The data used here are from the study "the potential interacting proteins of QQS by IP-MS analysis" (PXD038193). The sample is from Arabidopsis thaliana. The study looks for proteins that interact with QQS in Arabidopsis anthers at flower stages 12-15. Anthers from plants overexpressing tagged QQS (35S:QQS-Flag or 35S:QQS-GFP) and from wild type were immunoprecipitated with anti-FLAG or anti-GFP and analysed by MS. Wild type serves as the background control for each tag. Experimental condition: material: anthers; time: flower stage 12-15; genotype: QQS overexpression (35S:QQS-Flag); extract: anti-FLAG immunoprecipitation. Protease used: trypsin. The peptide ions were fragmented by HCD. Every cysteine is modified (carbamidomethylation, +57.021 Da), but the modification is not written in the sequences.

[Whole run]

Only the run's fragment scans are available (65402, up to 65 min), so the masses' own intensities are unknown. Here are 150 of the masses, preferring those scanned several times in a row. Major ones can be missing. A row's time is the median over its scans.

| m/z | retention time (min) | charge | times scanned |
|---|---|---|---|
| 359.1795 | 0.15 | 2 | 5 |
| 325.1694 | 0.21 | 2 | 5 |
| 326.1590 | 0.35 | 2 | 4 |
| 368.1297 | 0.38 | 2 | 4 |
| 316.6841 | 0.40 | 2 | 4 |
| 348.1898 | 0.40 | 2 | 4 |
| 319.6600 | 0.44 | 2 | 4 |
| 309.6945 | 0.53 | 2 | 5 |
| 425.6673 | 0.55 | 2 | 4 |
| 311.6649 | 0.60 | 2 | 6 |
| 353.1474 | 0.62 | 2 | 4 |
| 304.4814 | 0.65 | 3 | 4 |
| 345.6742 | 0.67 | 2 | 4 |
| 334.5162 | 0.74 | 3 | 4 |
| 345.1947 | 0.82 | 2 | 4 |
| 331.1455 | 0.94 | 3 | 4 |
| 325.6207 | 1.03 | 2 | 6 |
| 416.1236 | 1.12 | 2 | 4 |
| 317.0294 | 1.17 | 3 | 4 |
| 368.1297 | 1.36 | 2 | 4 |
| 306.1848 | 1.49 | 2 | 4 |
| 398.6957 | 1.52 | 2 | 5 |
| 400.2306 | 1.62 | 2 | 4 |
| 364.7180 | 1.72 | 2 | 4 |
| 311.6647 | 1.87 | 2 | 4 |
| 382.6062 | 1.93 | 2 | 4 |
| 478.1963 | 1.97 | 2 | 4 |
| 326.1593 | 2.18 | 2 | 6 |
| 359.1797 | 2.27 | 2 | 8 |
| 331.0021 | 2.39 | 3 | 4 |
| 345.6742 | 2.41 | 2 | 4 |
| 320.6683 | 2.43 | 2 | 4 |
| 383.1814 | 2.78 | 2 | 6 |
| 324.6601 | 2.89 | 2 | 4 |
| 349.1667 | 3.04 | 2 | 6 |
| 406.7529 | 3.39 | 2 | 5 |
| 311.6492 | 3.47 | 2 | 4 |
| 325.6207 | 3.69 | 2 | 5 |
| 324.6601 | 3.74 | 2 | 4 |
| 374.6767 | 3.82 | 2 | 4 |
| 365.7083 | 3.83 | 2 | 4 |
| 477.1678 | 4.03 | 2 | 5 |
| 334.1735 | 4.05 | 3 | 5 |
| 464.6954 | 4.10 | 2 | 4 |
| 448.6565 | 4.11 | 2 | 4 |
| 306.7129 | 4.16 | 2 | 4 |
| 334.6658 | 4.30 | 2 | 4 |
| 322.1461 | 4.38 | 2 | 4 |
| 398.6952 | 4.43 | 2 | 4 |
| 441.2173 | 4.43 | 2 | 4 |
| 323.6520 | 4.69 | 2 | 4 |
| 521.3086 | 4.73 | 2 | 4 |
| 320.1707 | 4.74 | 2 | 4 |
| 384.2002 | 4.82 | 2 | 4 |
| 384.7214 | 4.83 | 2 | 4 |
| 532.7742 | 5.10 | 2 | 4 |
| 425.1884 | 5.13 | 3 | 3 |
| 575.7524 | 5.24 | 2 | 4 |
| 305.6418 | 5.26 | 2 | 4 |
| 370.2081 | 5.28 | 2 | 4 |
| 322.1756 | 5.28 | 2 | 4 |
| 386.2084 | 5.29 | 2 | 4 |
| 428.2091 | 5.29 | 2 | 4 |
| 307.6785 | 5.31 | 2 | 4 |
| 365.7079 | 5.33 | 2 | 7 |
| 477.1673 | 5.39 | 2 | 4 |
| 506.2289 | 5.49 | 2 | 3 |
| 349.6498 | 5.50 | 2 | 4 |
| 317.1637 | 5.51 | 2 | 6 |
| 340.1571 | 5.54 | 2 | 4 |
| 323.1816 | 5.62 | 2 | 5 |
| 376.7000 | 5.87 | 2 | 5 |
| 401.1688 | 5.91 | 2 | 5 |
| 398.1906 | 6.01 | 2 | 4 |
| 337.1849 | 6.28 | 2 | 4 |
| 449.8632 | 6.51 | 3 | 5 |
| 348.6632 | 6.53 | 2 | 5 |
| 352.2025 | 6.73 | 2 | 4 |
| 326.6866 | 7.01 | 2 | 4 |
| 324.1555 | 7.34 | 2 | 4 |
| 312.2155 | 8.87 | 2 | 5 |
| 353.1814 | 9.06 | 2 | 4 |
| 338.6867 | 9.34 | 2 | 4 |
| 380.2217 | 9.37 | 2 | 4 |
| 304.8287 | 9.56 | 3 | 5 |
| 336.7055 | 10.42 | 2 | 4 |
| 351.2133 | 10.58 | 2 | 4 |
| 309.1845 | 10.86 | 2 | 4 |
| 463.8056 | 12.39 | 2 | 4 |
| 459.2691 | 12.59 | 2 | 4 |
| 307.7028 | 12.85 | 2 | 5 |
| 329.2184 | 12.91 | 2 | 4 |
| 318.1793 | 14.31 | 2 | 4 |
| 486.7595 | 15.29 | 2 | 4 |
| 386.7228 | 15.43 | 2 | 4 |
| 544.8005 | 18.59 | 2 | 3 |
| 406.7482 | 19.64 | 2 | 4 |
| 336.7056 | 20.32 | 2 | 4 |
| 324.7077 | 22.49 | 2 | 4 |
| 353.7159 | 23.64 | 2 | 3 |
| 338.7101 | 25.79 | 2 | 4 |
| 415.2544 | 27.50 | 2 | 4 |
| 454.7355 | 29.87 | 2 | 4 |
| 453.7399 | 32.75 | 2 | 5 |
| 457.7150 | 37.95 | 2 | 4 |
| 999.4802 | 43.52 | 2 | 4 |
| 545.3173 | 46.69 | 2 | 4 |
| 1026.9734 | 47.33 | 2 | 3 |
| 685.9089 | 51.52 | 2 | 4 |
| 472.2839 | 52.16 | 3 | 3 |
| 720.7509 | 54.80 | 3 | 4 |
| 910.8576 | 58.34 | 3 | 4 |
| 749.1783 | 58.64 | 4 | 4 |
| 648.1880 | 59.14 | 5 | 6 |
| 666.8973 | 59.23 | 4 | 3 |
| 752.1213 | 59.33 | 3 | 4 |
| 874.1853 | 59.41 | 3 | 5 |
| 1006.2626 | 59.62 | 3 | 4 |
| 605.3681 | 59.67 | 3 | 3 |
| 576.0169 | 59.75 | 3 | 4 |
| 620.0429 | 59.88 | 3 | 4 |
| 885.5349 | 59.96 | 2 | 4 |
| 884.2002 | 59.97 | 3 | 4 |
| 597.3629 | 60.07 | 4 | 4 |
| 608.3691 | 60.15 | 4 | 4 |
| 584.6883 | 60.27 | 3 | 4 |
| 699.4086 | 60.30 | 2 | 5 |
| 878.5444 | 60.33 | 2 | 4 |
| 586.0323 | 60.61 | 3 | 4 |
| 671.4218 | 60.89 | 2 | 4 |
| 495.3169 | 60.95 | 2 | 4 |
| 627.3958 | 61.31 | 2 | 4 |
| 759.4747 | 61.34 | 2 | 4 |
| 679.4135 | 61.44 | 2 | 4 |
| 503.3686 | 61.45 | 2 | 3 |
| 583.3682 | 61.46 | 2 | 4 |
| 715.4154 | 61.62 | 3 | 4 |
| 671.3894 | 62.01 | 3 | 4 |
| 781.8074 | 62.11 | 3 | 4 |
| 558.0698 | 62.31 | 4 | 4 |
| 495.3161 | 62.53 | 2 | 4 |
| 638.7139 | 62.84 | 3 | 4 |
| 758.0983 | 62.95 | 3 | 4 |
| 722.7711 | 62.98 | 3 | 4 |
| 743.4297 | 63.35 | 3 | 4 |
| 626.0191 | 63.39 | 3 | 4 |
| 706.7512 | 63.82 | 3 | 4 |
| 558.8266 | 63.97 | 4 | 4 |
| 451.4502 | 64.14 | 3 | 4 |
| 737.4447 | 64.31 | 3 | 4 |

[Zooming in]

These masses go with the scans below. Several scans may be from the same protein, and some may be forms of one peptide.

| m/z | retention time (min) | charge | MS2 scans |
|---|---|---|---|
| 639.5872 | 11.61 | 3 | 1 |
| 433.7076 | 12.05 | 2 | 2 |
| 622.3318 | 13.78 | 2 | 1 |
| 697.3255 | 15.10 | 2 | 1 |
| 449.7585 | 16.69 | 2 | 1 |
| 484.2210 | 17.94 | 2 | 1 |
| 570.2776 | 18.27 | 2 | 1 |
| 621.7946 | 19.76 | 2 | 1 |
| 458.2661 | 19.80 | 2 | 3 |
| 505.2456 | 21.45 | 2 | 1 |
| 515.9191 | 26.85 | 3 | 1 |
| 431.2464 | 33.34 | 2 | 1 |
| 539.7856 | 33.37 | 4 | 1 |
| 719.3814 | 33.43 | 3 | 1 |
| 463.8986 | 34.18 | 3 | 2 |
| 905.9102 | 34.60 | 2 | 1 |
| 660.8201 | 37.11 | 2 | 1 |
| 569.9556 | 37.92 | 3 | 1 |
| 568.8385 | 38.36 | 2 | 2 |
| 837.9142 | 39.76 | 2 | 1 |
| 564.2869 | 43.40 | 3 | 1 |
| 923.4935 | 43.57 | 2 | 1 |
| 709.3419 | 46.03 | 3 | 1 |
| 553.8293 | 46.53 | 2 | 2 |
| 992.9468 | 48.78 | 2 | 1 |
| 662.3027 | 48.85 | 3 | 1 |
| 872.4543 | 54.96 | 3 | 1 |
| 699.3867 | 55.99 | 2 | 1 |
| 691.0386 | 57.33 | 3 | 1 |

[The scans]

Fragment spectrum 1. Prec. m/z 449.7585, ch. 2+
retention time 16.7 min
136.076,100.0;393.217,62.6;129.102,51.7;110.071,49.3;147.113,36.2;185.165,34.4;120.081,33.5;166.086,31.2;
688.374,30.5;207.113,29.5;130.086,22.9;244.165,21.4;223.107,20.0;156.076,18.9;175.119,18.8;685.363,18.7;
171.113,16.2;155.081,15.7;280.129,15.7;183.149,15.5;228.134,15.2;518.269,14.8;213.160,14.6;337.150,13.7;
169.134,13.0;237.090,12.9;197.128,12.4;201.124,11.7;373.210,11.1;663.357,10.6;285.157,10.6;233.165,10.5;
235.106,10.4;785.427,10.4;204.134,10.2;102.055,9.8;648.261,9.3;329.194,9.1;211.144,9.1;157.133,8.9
Hits:
- LPGLTQNR, 95%
From: Polygalacturonase QRT3 (QRT3, O49432)
Assignments: {"175.12": "y1", "183.15": "a2", "211.14": "b2", "393.22": "y7++", "518.27": "y4", "688.37": "y6", "785.43": "y7"}

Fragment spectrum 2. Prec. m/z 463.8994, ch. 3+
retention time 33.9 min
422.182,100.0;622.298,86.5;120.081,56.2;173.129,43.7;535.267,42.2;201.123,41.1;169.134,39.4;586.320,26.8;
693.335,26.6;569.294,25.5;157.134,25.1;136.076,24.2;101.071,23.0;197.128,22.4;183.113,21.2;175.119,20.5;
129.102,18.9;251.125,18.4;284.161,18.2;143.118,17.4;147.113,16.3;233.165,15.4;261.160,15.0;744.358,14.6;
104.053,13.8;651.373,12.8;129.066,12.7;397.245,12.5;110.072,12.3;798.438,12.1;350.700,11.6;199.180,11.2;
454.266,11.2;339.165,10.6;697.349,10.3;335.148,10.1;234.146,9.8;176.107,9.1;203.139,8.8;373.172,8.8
Hits:
- PVSLGDQASISCR, 99%
Assignments: {"101.07": "Q immonium", "169.13": "a2", "173.13": "int. SL-CO", "175.12": "y1", "183.11": "int. SL-H2O", "197.13": "b2", "201.12": "int. SL", "284.16": "b3", "335.15": "y2", "373.17": "int. SLGD", "397.25": "b4", "422.18": "y3", "454.27": "b5", "535.27": "y4", "569.29": "b6", "622.30": "y5", "693.34": "y6", "697.35": "b7"}

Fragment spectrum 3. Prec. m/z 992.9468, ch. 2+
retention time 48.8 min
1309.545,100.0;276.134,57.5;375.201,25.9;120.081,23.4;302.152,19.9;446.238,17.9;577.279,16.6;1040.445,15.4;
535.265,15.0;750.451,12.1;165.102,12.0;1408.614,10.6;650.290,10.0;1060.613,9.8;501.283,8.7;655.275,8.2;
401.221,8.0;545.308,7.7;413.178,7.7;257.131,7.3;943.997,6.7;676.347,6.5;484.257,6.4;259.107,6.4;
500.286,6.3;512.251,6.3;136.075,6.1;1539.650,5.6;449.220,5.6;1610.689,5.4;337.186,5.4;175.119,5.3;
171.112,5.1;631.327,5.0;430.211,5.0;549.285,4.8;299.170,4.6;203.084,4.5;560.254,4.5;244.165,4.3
Hits:
- FQVAMVPGDAFGDDSCIR, 99%
From: Bifunctional aspartate aminotransferase and glutamate/aspartate-prephenate aminotransferase (PAT, Q9SIE1)
Assignments: {"120.08": "F immonium", "171.11": "int. VA", "175.12": "y1", "203.08": "int. AM", "259.11": "b2-NH3", "276.13": "b2", "299.17": "int. QVA", "302.15": "int. VAM", "375.20": "b3", "401.22": "int. VAMV", "430.21": "int. QVAM", "446.24": "b4", "535.27": "y4", "549.29": "a5", "560.25": "b5-NH3", "577.28": "b5", "650.29": "y5", "655.28": "y12++", "676.35": "b6", "1040.45": "y9", "1309.55": "y12", "1408.61": "y13", "1539.65": "y14", "1610.69": "y15"}

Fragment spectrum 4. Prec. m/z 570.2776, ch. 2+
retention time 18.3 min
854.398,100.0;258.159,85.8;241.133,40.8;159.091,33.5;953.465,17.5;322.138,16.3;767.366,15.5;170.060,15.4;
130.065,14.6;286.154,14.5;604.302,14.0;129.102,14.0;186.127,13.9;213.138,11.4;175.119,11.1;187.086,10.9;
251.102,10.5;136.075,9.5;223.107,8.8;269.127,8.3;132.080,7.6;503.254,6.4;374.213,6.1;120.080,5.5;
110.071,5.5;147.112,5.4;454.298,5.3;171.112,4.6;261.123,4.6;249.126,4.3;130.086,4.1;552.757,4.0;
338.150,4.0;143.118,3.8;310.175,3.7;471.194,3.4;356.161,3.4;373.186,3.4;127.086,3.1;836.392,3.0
Hits:
- WVSYTEQAR, 99%
From: Bifunctional aspartate aminotransferase and glutamate/aspartate-prephenate aminotransferase (PAT, Q9SIE1)
Assignments: {"136.08": "Y immonium", "159.09": "W immonium", "175.12": "y1", "223.11": "int. SY-CO", "251.10": "int. SY", "258.16": "a2", "286.15": "b2", "373.19": "b3", "374.21": "y3", "503.25": "y4", "604.30": "y5", "767.37": "y6", "836.39": "y7-H2O", "854.40": "y7", "953.47": "y8"}

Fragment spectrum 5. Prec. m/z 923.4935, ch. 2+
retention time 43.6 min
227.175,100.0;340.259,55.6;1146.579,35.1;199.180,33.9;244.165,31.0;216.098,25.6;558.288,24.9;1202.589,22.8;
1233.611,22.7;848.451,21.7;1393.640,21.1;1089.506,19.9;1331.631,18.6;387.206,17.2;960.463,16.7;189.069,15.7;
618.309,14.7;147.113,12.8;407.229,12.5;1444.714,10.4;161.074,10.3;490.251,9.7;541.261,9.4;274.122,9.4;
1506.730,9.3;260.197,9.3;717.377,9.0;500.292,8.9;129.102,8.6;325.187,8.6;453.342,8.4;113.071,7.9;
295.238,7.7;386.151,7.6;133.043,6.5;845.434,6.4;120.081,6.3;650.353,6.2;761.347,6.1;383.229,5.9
Hits:
- LLILCSPSNPTGSVYPK, 99%
From: Bifunctional aspartate aminotransferase and glutamate/aspartate-prephenate aminotransferase (PAT, Q9SIE1)
Assignments: {"129.10": "y1-H2O", "133.04": "C(cam) immonium", "147.11": "y1", "199.18": "a2", "227.18": "b2", "244.17": "y2", "274.12": "int. LC", "340.26": "b3", "387.21": "int. ILC", "407.23": "y3", "453.34": "b4", "500.29": "int. LILC", "650.35": "y6", "848.45": "y8", "1146.58": "y11", "1233.61": "y12", "1393.64": "y13", "1506.73": "y14"}
Likely also present: GMSQLELEDQVQDDLK, charge 2, m/z 924.44; its peaks: b2 189.07, y2 260.20, y4 490.25, y5 618.31, y6 717.38, y7 845.43, y8 960.46, y9 1089.51, y10 1202.59, y11 1331.63, y12 1444.71

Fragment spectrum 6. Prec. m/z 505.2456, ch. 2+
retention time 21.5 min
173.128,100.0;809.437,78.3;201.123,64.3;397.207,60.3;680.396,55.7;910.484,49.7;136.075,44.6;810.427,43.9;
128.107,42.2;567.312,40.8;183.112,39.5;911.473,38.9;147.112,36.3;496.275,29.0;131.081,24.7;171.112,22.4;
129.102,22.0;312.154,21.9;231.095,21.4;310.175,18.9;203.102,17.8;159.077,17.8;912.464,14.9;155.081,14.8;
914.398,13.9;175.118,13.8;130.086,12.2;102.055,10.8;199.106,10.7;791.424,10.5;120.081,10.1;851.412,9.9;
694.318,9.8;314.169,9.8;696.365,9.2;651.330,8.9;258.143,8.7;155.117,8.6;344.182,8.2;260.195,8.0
Hits:
- SAAEFLDEK, 90%
From: Uridine nucleosidase 1 (URH1, Q9SJM7)
Assignments: {"102.06": "E immonium", "120.08": "F immonium", "129.10": "y1-H2O", "130.09": "y1-NH3", "131.08": "a2", "147.11": "y1", "159.08": "b2", "258.14": "y2-H2O", "651.33": "y5", "851.41": "y7"}

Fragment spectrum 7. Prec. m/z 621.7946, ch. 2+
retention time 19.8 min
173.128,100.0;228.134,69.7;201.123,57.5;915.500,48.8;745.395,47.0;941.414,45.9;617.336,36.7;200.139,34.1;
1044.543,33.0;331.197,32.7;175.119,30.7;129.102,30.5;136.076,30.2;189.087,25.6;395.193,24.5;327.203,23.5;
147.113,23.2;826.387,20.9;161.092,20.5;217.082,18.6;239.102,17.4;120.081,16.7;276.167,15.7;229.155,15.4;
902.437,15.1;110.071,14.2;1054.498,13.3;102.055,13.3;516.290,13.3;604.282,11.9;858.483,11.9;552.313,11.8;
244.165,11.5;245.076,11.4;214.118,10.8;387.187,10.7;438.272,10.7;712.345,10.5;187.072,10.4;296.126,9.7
Hits:
- TSIDNCYITR, 99%
From: Polygalacturonase QRT3 (QRT3, O49432)
Assignments: {"136.08": "Y immonium", "161.09": "a2", "175.12": "y1", "189.09": "b2", "276.17": "y2", "552.31": "y4", "712.35": "y5", "826.39": "y6", "941.41": "y7", "1054.50": "y8"}

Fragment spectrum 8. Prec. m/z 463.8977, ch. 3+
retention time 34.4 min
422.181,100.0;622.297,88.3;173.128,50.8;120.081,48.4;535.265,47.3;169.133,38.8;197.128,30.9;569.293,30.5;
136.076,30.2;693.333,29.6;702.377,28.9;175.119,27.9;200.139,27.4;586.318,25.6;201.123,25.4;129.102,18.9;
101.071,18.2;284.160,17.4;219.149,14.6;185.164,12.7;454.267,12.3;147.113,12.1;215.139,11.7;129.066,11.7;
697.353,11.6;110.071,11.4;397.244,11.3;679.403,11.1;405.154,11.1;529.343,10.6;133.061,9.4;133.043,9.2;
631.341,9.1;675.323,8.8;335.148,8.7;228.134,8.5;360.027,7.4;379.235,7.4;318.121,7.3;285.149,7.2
Same precursor as scan 2. Recurring here: that scan's b6, b7, y1, y2, y3, y4, y5 and y6.
Hits:
- PVSLGDQASISCR, 99%
Assignments: {"101.07": "Q immonium", "133.04": "C(cam) immonium", "169.13": "a2", "173.13": "int. SL-CO", "175.12": "y1", "197.13": "b2", "201.12": "int. SL", "284.16": "b3", "318.12": "y2-NH3", "335.15": "y2", "379.24": "b4-H2O", "397.24": "b4", "405.15": "y3-NH3", "422.18": "y3", "454.27": "b5", "535.27": "y4", "569.29": "b6", "622.30": "y5", "675.32": "y6-H2O", "693.33": "y6", "697.35": "b7"}

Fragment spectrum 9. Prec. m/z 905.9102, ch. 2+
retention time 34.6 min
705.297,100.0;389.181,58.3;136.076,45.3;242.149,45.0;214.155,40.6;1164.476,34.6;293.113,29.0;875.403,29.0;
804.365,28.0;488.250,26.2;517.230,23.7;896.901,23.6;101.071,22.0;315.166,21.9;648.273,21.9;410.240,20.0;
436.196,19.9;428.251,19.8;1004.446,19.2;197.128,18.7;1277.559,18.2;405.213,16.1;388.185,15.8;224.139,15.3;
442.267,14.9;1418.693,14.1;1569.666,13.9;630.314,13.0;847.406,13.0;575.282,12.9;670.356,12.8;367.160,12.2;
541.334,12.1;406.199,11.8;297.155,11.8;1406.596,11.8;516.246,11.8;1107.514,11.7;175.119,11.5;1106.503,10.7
Hits:
- QLYELCEAVGPDCTR, 99%
From: Serine/threonine-protein phosphatase 2A 65 kDa regulatory subunit A alpha isoform (PP2AA1, Q38845)
Assignments: {"101.07": "a1", "136.08": "Y immonium", "175.12": "y1", "214.16": "a2", "224.14": "b2-H2O", "242.15": "b2", "293.11": "int. YE", "388.19": "b3-NH3", "405.21": "b3", "406.20": "int. LYE", "436.20": "y3", "516.25": "b4-H2O", "517.23": "b4-NH3", "630.31": "b5-NH3", "648.27": "y5", "705.30": "y6", "804.37": "y7", "875.40": "y8", "896.90": "prec-H2O++", "1004.45": "y9", "1164.48": "y10", "1277.56": "y11", "1406.60": "y12", "1569.67": "y13"}

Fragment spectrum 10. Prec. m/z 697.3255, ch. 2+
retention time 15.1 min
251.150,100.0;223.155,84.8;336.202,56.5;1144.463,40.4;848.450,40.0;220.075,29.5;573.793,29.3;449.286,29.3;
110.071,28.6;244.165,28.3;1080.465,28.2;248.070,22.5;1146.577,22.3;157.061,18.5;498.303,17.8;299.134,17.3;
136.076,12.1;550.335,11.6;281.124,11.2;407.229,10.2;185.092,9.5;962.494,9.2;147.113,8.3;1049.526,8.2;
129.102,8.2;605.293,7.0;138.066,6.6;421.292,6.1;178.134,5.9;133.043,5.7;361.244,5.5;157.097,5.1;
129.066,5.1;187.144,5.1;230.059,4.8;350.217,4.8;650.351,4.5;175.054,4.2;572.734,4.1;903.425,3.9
Compared with scan 5, this peptide measures about 452.34 Da lighter. Recurring here: that scan's y1, y2, y3, y6, y8 and y11.
Hits:
- CSPSNPTGSVYPK, 99%
From: Bifunctional aspartate aminotransferase and glutamate/aspartate-prephenate aminotransferase (PAT, Q9SIE1)
Assignments: {"129.10": "y1-H2O", "133.04": "a1", "136.08": "Y immonium", "147.11": "y1", "220.08": "a2", "230.06": "b2-H2O", "244.17": "y2", "248.07": "b2", "281.12": "int. PSN-H2O", "299.13": "int. PSN", "407.23": "y3", "573.79": "y11++", "605.29": "int. PTGSVY", "650.35": "y6", "848.45": "y8", "962.49": "y9", "1049.53": "y10", "1146.58": "y11"}

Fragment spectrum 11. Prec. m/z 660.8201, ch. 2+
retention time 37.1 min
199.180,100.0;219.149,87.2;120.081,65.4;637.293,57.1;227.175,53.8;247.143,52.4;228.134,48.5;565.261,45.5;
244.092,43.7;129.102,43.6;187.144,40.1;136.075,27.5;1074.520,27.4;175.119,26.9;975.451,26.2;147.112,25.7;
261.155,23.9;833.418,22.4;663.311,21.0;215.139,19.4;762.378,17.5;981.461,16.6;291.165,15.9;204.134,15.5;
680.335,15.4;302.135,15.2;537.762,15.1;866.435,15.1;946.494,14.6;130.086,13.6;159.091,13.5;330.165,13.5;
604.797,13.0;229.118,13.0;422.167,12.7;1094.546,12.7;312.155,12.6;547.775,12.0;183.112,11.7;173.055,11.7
Hits:
- DGAMLAVGALCDK, 99%
From: Importin beta-like SAD2 (SAD2, F4IRR2)
Assignments: {"129.10": "y1-H2O", "130.09": "y1-NH3", "147.11": "y1", "173.06": "b2", "244.09": "b3", "422.17": "y3", "663.31": "y6", "762.38": "y7", "833.42": "y8", "946.49": "y9"}

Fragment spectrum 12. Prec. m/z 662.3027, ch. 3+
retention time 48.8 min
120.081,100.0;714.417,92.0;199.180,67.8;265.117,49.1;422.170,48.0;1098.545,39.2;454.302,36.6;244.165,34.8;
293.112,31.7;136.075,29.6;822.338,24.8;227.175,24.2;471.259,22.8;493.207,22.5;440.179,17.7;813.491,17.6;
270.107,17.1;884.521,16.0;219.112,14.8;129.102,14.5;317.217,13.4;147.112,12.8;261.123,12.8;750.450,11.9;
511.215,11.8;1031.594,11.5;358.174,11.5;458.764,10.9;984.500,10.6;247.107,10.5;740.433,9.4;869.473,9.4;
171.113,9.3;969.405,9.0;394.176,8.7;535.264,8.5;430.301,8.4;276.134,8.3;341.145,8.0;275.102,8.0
Hits:
- FQVAMVPGDAFGDDSCIR, 60%
From: Bifunctional aspartate aminotransferase and glutamate/aspartate-prephenate aminotransferase (PAT, Q9SIE1), if the peptide is right
Assignments: {"120.08": "F immonium", "276.13": "b2", "358.17": "b3-NH3", "535.26": "y4", "822.34": "y7", "969.41": "y8"}

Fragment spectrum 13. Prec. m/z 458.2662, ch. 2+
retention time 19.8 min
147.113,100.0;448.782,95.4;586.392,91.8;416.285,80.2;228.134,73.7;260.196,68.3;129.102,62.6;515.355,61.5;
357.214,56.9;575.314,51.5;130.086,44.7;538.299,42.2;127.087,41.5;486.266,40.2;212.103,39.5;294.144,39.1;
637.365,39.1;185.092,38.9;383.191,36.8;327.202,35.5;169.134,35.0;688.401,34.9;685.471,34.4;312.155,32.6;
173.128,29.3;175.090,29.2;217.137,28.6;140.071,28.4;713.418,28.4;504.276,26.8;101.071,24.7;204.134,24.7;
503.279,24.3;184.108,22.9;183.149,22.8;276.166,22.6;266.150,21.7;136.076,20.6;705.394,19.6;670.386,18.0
Hits:
- INIAVETR, 99%
From: Threonine--tRNA ligase, chloroplastic/mitochondrial 2 (EMB2761, F4IFC5)
Assignments: {"228.13": "b2", "276.17": "y2", "486.27": "y4-H2O", "504.28": "y4", "575.31": "y5", "670.39": "y6-H2O", "688.40": "y6"}

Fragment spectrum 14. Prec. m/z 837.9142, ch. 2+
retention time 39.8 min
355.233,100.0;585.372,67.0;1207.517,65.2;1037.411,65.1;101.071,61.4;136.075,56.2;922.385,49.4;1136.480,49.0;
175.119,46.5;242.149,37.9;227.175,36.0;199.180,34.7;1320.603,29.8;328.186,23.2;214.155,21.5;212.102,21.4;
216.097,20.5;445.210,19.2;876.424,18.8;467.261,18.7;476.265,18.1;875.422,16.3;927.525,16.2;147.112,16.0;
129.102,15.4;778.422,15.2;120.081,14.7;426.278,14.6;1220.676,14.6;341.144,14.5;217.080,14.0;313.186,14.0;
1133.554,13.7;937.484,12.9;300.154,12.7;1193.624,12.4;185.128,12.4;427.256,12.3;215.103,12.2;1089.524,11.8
Hits:
- LLQIAVDGNCDMAVR, 90%
From: Importin beta-like SAD2 (SAD2, F4IRR2)
Assignments: {"101.07": "Q immonium", "175.12": "y1", "185.13": "int. IA", "199.18": "a2", "214.16": "int. LQ-CO", "215.10": "int. VD", "227.18": "b2", "242.15": "int. LQ", "313.19": "int. QIA", "355.23": "b3", "476.27": "y4", "922.39": "y8", "1037.41": "y9", "1136.48": "y10", "1207.52": "y11", "1320.60": "y12"}

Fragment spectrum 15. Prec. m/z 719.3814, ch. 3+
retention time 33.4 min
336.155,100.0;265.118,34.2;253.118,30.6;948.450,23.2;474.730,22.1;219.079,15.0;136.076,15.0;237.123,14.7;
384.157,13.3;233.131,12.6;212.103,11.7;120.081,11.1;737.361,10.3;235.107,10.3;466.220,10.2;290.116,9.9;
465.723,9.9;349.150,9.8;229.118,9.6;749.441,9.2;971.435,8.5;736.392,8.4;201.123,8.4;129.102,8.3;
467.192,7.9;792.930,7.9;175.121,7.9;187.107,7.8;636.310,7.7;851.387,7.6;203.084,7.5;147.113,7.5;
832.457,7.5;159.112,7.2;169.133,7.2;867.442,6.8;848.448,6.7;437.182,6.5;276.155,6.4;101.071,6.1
Hits:
- VSEQQLNQLEHTPQHLVR, 90%
From: Importin beta-like SAD2 (SAD2, F4IRR2)
Assignments: {"101.07": "Q immonium", "159.11": "a2", "175.12": "y1", "187.11": "b2", "736.39": "y12++", "749.44": "y6", "792.93": "y13++", "848.45": "y14-NH3++"}

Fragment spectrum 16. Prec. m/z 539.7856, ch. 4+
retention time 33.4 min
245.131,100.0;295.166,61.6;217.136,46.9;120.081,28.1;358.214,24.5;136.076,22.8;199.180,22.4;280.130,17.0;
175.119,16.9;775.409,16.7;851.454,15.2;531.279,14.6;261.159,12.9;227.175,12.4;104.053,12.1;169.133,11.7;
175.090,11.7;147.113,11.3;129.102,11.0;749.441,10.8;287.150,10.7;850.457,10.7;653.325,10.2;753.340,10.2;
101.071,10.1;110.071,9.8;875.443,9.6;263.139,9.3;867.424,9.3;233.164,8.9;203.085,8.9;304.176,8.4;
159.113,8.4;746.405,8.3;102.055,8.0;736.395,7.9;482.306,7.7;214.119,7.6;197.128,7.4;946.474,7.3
The same neutral mass as scan 15, in a different charge state and at about the same time. Recurring here: that scan's y1, y6 and y12++.
Hits:
- VSEQQLNQLEHTPQHLVR, 60%
From: Importin beta-like SAD2 (SAD2, F4IRR2), if the peptide is right
Assignments: {"101.07": "Q immonium", "102.06": "E immonium", "110.07": "H immonium", "159.11": "a2", "175.12": "y1", "736.40": "y12++", "749.44": "y6"}

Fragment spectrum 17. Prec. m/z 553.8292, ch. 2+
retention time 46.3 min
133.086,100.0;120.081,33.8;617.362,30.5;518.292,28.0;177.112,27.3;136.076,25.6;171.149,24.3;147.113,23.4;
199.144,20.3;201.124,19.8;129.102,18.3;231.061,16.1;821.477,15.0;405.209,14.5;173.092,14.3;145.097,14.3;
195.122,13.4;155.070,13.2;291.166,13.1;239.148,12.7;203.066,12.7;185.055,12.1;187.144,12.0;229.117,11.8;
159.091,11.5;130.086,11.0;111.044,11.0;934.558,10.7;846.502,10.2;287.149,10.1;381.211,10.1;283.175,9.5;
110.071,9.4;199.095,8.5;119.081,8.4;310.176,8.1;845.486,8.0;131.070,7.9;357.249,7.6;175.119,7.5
Hits:
- ATLDLLVAYK, 99%
From: Importin beta-like SAD2 (SAD2, F4IRR2)
Assignments: {"129.10": "y1-H2O", "130.09": "y1-NH3", "136.08": "Y immonium", "145.10": "a2", "147.11": "y1", "173.09": "b2", "310.18": "y2", "381.21": "y3", "821.48": "y7", "934.56": "y8"}

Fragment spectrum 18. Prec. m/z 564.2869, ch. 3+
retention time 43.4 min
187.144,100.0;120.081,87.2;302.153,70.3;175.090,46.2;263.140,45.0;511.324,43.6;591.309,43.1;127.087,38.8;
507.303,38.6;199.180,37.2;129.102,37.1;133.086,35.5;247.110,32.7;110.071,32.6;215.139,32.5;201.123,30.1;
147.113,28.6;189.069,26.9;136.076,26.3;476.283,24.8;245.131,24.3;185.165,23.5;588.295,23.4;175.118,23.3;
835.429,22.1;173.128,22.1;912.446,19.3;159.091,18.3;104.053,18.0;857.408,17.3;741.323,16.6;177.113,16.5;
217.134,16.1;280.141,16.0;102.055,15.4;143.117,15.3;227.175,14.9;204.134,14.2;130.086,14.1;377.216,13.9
Hits: unknown

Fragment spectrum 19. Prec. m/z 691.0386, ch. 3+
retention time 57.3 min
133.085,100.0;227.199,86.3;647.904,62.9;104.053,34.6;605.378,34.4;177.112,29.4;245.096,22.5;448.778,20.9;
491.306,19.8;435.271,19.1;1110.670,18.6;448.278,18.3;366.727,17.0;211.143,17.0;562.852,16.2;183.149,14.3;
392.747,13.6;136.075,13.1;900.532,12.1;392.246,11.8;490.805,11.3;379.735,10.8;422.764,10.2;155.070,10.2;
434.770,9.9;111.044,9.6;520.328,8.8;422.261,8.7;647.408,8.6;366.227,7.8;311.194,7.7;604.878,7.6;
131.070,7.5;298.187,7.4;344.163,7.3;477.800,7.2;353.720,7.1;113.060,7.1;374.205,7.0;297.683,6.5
Hits:
- [+42.0106]-AMVDEPLYPIAVLIDELK, 60%
From: Serine/threonine-protein phosphatase 2A 65 kDa regulatory subunit A alpha isoform (PP2AA1, Q38845), if the peptide is right
Assignments: {"104.05": "M immonium", "136.08": "Y immonium", "245.10": "b2", "344.16": "b3", "900.53": "y8", "1110.67": "y10"}

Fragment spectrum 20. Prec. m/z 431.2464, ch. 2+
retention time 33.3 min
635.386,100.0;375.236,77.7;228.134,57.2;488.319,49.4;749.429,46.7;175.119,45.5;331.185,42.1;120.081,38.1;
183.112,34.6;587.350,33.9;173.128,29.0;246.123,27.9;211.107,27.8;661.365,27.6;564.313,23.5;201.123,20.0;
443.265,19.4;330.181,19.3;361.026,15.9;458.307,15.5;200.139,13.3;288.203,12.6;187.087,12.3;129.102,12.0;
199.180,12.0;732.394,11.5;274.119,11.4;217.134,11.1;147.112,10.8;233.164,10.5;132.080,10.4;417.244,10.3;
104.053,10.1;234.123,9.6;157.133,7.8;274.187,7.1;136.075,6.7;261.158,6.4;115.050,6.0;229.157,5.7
Hits:
- LSPFELR, 90%
From: ATP-sulfurylase 3, chloroplastic (APS3, O23324)
Assignments: {"120.08": "F immonium", "173.13": "a2", "175.12": "y1", "183.11": "b2-H2O", "201.12": "b2", "288.20": "y2", "331.19": "y5++", "417.24": "y3", "564.31": "y4", "661.37": "y5"}

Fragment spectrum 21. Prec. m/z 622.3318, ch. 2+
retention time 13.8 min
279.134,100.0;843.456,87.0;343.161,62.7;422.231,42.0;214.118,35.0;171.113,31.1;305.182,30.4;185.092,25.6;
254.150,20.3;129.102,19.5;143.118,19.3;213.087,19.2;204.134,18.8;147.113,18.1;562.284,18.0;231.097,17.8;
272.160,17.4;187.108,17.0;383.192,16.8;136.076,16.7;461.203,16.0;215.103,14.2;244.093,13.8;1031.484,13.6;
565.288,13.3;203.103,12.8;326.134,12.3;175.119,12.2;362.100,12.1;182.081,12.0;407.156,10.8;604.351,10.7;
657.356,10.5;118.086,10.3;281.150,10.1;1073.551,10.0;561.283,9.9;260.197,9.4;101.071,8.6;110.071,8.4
Hits:
- VATEPAISSSGPK, 85%
From: Threonine--tRNA ligase, chloroplastic/mitochondrial 2 (EMB2761, F4IFC5)
Assignments: {"129.10": "y1-H2O", "143.12": "a2", "147.11": "y1", "171.11": "b2", "254.15": "b3-H2O", "272.16": "b3", "383.19": "b4-H2O", "422.23": "y9++", "562.28": "y6", "657.36": "y7-H2O", "843.46": "y9", "1073.55": "y11"}

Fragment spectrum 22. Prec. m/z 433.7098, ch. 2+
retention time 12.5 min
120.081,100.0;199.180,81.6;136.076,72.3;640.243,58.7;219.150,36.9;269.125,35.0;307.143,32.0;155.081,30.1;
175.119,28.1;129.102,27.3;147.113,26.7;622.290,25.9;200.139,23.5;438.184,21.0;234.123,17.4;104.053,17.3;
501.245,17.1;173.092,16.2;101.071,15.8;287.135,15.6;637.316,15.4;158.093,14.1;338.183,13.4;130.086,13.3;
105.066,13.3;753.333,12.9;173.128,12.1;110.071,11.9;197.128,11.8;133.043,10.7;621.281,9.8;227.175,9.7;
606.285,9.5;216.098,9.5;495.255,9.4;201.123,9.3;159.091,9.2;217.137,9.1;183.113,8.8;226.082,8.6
Hits:
- LISDMCK, 98%
From: Uridine nucleosidase 1 (URH1, Q9SJM7)
Assignments: {"104.05": "M immonium", "129.10": "y1-H2O", "130.09": "y1-NH3", "133.04": "C(cam) immonium", "147.11": "y1", "199.18": "a2", "227.18": "b2", "307.14": "y2", "438.18": "y3", "640.24": "y5", "753.33": "y6"}

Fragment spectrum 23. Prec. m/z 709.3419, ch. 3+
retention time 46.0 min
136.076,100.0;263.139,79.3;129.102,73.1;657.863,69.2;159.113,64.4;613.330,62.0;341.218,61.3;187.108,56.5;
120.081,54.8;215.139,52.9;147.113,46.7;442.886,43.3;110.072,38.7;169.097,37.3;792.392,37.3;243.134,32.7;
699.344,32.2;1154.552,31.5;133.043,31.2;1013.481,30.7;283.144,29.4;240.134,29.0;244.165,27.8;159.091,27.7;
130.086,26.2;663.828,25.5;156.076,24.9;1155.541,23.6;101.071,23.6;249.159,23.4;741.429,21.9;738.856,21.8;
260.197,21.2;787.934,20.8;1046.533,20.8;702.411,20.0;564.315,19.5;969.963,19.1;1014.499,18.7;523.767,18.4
Hits:
- VSACGIFHVAYQGCTDVLK picked at isotope +1, 90%
From: Serine/threonine-protein phosphatase 2A 65 kDa regulatory subunit A alpha isoform (PP2AA1, Q38845)
Assignments: {"101.07": "Q immonium", "110.07": "H immonium", "120.08": "F immonium", "129.10": "y1-H2O", "130.09": "y1-NH3", "133.04": "C(cam) immonium", "136.08": "Y immonium", "147.11": "y1", "159.11": "a2", "169.10": "b2-H2O", "187.11": "b2", "240.13": "b3-H2O", "260.20": "y2", "792.39": "y7", "969.96": "y17++", "1013.48": "y18++", "1154.55": "y10"}

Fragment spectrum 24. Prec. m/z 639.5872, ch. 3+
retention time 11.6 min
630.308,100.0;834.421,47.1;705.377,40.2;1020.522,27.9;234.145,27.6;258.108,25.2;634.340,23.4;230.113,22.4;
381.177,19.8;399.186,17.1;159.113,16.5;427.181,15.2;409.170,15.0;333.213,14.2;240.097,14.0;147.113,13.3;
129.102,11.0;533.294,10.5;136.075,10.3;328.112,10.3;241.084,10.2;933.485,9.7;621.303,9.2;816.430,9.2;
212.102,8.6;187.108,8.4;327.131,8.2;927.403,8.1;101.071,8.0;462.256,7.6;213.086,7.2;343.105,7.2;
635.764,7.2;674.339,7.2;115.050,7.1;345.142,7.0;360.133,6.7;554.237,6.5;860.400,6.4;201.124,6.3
Hits:
- GGGGGGGSCYSCGESGHFAR, 90%
From: Cold shock protein 2 (CSP2, Q41188)
Assignments: {"115.05": "b2", "136.08": "Y immonium", "554.24": "y10++", "635.76": "y11++", "674.34": "y6", "860.40": "y8"}
Likely also present: QESVEATAEVSK, charge 2, m/z 639.32; its peaks: y1 147.11, y2 234.15, b2 258.11, y3 333.21, b3 345.14, y4 462.26, y5 533.29, y6 634.34, y7 705.38, y8 834.42, y9 933.49, y10 1020.52

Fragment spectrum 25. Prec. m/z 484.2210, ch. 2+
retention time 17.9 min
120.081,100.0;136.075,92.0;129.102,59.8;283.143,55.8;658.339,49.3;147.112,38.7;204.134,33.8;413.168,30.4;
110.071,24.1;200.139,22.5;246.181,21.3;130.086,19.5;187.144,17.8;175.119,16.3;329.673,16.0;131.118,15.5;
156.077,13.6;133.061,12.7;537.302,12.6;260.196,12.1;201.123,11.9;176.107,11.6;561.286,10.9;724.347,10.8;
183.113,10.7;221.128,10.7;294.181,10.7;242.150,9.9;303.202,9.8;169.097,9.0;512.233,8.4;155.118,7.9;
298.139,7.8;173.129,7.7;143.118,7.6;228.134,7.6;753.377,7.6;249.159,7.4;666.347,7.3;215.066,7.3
Hits:
- [+42.0106]-GDSESFVGK, 99%
From: Succinate dehydrogenase subunit 6, mitochondrial (SDH6, Q941A6)
Assignments: {"120.08": "F immonium", "129.10": "y1-H2O", "130.09": "y1-NH3", "147.11": "y1", "204.13": "y2", "215.07": "b2", "303.20": "y3", "537.30": "y5", "666.35": "y6", "753.38": "y7"}

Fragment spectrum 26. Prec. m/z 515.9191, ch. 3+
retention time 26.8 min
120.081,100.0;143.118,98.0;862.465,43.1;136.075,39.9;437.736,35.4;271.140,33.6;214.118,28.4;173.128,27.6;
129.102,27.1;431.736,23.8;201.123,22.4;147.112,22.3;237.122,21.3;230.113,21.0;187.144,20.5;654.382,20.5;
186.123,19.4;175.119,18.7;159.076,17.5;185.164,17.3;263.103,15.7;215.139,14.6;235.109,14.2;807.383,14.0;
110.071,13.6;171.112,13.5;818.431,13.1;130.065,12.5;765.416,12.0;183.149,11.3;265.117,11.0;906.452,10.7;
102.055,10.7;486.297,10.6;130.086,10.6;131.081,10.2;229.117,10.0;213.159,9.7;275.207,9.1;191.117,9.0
Hits:
- FDITYVDTNSDKK, 90%
From: Threonine--tRNA ligase, chloroplastic/mitochondrial 2 (EMB2761, F4IFC5)
Assignments: {"120.08": "F immonium", "129.10": "y1-H2O", "130.09": "y1-NH3", "136.08": "Y immonium", "147.11": "y1", "235.11": "a2", "263.10": "b2", "275.21": "y2", "807.38": "y7", "906.45": "y8"}

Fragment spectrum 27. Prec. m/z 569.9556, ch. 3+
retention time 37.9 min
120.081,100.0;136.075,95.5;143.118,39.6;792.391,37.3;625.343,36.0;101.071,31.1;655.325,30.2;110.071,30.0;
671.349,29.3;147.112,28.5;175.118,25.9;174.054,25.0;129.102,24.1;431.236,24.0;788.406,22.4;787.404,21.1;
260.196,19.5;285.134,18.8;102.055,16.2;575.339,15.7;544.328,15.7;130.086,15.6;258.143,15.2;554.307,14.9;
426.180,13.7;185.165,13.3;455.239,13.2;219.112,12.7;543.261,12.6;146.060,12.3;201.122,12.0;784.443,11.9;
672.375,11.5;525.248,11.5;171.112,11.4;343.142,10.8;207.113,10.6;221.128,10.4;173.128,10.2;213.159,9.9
Hits:
- GIFHVAYQGCTDVLK, 99%
From: Serine/threonine-protein phosphatase 2A 65 kDa regulatory subunit A alpha isoform (PP2AA1, Q38845)
Assignments: {"101.07": "Q immonium", "110.07": "H immonium", "120.08": "F immonium", "129.10": "y1-H2O", "130.09": "y1-NH3", "136.08": "Y immonium", "143.12": "a2", "147.11": "y1", "171.11": "b2", "185.17": "int. VL-CO", "213.16": "int. VL", "260.20": "y2", "285.13": "int. FH", "455.24": "b4", "554.31": "b5", "575.34": "y5", "625.34": "b6", "788.41": "b7", "792.39": "y7"}

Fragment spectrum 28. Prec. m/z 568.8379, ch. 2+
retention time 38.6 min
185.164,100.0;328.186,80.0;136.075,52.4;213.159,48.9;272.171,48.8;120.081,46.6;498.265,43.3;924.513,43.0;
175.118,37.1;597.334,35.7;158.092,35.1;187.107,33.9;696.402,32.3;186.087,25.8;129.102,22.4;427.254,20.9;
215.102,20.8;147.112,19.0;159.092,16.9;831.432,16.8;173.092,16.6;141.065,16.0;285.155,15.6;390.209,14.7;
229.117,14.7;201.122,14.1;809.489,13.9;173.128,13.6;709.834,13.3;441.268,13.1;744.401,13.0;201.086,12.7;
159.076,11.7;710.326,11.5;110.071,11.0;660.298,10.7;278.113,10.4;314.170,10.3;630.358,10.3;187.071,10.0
Hits:
- LVDLVVPEPR, 99%
From: ATP-sulfurylase 3, chloroplastic (APS3, O23324)
Assignments: {"158.09": "y1-NH3", "175.12": "y1", "185.16": "a2", "187.11": "int. VD-CO", "201.12": "int. DL-CO", "213.16": "b2", "215.10": "int. VD", "229.12": "int. DL", "272.17": "y2", "328.19": "b3", "441.27": "b4", "498.27": "y4", "597.33": "y5", "696.40": "y6", "809.49": "y7", "924.51": "y8"}
Likely also present: VLDVVYNASNNELVR, charge 3, m/z 568.97; its peaks: b4 427.25, y5 630.36, y6 744.40, y7 831.43

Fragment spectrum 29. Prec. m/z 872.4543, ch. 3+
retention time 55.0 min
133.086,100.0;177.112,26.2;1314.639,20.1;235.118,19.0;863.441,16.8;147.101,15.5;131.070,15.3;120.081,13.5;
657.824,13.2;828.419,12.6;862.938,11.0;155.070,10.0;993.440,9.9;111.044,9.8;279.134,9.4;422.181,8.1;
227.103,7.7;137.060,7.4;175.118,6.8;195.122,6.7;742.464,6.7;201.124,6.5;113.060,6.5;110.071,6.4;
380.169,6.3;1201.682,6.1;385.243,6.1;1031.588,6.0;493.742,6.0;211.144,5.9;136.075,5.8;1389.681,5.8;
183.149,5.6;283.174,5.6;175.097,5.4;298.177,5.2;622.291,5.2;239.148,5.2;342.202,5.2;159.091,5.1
Hits:
- VCCLGLTSLLALPGGQFPDEALQR, 60%
From: Importin beta-like SAD2 (SAD2, F4IRR2), if the peptide is right
Assignments: {"120.08": "F immonium", "175.12": "y1", "657.82": "y12++", "828.42": "y7", "1314.64": "y12"}

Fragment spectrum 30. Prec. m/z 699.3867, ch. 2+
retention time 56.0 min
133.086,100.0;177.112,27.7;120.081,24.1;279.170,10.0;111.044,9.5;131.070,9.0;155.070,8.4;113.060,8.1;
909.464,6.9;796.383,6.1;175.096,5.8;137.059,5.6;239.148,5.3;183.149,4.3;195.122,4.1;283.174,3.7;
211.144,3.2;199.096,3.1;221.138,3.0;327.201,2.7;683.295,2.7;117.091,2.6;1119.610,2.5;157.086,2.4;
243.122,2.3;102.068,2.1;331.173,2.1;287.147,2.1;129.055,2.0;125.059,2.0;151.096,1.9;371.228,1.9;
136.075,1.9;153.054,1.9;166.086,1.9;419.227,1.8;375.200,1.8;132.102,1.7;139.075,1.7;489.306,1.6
Hits:
- DSTIEHLLPIFL, 75%
From: Serine/threonine-protein phosphatase 2A 65 kDa regulatory subunit A alpha isoform (PP2AA1, Q38845), if the peptide is right
Assignments: {"120.08": "F immonium", "132.10": "y1", "279.17": "y2", "489.31": "y4", "683.30": "b6", "796.38": "b7", "909.46": "b8", "1119.61": "b10"}

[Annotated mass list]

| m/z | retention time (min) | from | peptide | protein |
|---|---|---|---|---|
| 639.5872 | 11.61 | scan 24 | GGGGGGGSCYSCGESGHFAR | CSP2 |
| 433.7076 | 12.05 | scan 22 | LISDMCK | URH1 |
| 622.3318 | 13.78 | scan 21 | VATEPAISSSGPK | EMB2761 |
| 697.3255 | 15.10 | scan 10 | CSPSNPTGSVYPK | PAT |
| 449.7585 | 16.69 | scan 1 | LPGLTQNR | QRT3 |
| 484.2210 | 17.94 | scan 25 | [+42.0106]-GDSESFVGK | SDH6 |
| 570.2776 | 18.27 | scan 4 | WVSYTEQAR | PAT |
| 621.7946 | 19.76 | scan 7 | TSIDNCYITR | QRT3 |
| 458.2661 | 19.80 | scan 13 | INIAVETR | EMB2761 |
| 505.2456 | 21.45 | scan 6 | SAAEFLDEK | URH1 |
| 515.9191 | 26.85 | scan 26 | FDITYVDTNSDKK | EMB2761 |
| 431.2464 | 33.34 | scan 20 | LSPFELR | APS3 |
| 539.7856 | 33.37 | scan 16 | VSEQQLNQLEHTPQHLVR (uncertain) | SAD2, if the peptide is right |
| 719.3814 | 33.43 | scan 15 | VSEQQLNQLEHTPQHLVR | SAD2 |
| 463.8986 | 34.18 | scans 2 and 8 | PVSLGDQASISCR | - |
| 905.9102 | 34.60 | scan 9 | QLYELCEAVGPDCTR | PP2AA1 |
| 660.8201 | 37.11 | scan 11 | DGAMLAVGALCDK | SAD2 |
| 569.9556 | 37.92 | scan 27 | GIFHVAYQGCTDVLK | PP2AA1 |
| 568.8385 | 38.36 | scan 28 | LVDLVVPEPR | APS3 |
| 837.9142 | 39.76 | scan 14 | LLQIAVDGNCDMAVR | SAD2 |
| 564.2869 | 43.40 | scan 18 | unassigned | - |
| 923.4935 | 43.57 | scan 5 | LLILCSPSNPTGSVYPK | PAT |
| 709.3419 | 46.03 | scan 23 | VSACGIFHVAYQGCTDVLK picked at isotope +1 | PP2AA1 |
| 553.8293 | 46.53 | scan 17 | ATLDLLVAYK | SAD2 |
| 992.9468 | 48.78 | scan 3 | FQVAMVPGDAFGDDSCIR | PAT |
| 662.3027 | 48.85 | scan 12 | FQVAMVPGDAFGDDSCIR (uncertain) | PAT, if the peptide is right |
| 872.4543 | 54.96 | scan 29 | VCCLGLTSLLALPGGQFPDEALQR (uncertain) | SAD2, if the peptide is right |
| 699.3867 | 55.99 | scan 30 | DSTIEHLLPIFL (uncertain) | PP2AA1, if the peptide is right |
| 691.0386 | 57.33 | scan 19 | [+42.0106]-AMVDEPLYPIAVLIDELK (uncertain) | PP2AA1, if the peptide is right |

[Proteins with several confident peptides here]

- Scans 1 and 7: 2 peptides of Polygalacturonase QRT3 (QRT3, O49432). These scans cover residues 206-215 and 308-315 of its 481 residues.
- Scans 3, 4, 5 and 10: 4 peptides of Bifunctional aspartate aminotransferase and glutamate/aspartate-prephenate aminotransferase (PAT, Q9SIE1). These scans cover residues 193-201, 235-251 and 428-445 of its 475 residues. Scan 12 may belong here too.
- Scans 6 and 22: 2 peptides of Uridine nucleosidase 1 (URH1, Q9SJM7). These scans cover residues 123-131 and 236-242 of its 336 residues.
- Scans 9, 23 and 27: 3 peptides of Serine/threonine-protein phosphatase 2A 65 kDa regulatory subunit A alpha isoform (PP2AA1, Q38845). These scans cover residues 143-161 and 264-278 of its 588 residues. Scans 19 and 30 may belong here too.
- Scans 11, 14, 15 and 17: 4 peptides of Importin beta-like SAD2 (SAD2, F4IRR2). These scans cover residues 24-56, 438-450 and 875-884 of its 1040 residues. Scans 16 and 29 may belong here too.
- Scans 13, 21 and 26: 3 peptides of Threonine--tRNA ligase, chloroplastic/mitochondrial 2 (EMB2761, F4IFC5). These scans cover residues 49-61, 506-518 and 640-647 of its 650 residues.
- Scans 20 and 28: 2 peptides of ATP-sulfurylase 3, chloroplastic (APS3, O23324). These scans cover residues 60-69 and 228-234 of its 465 residues.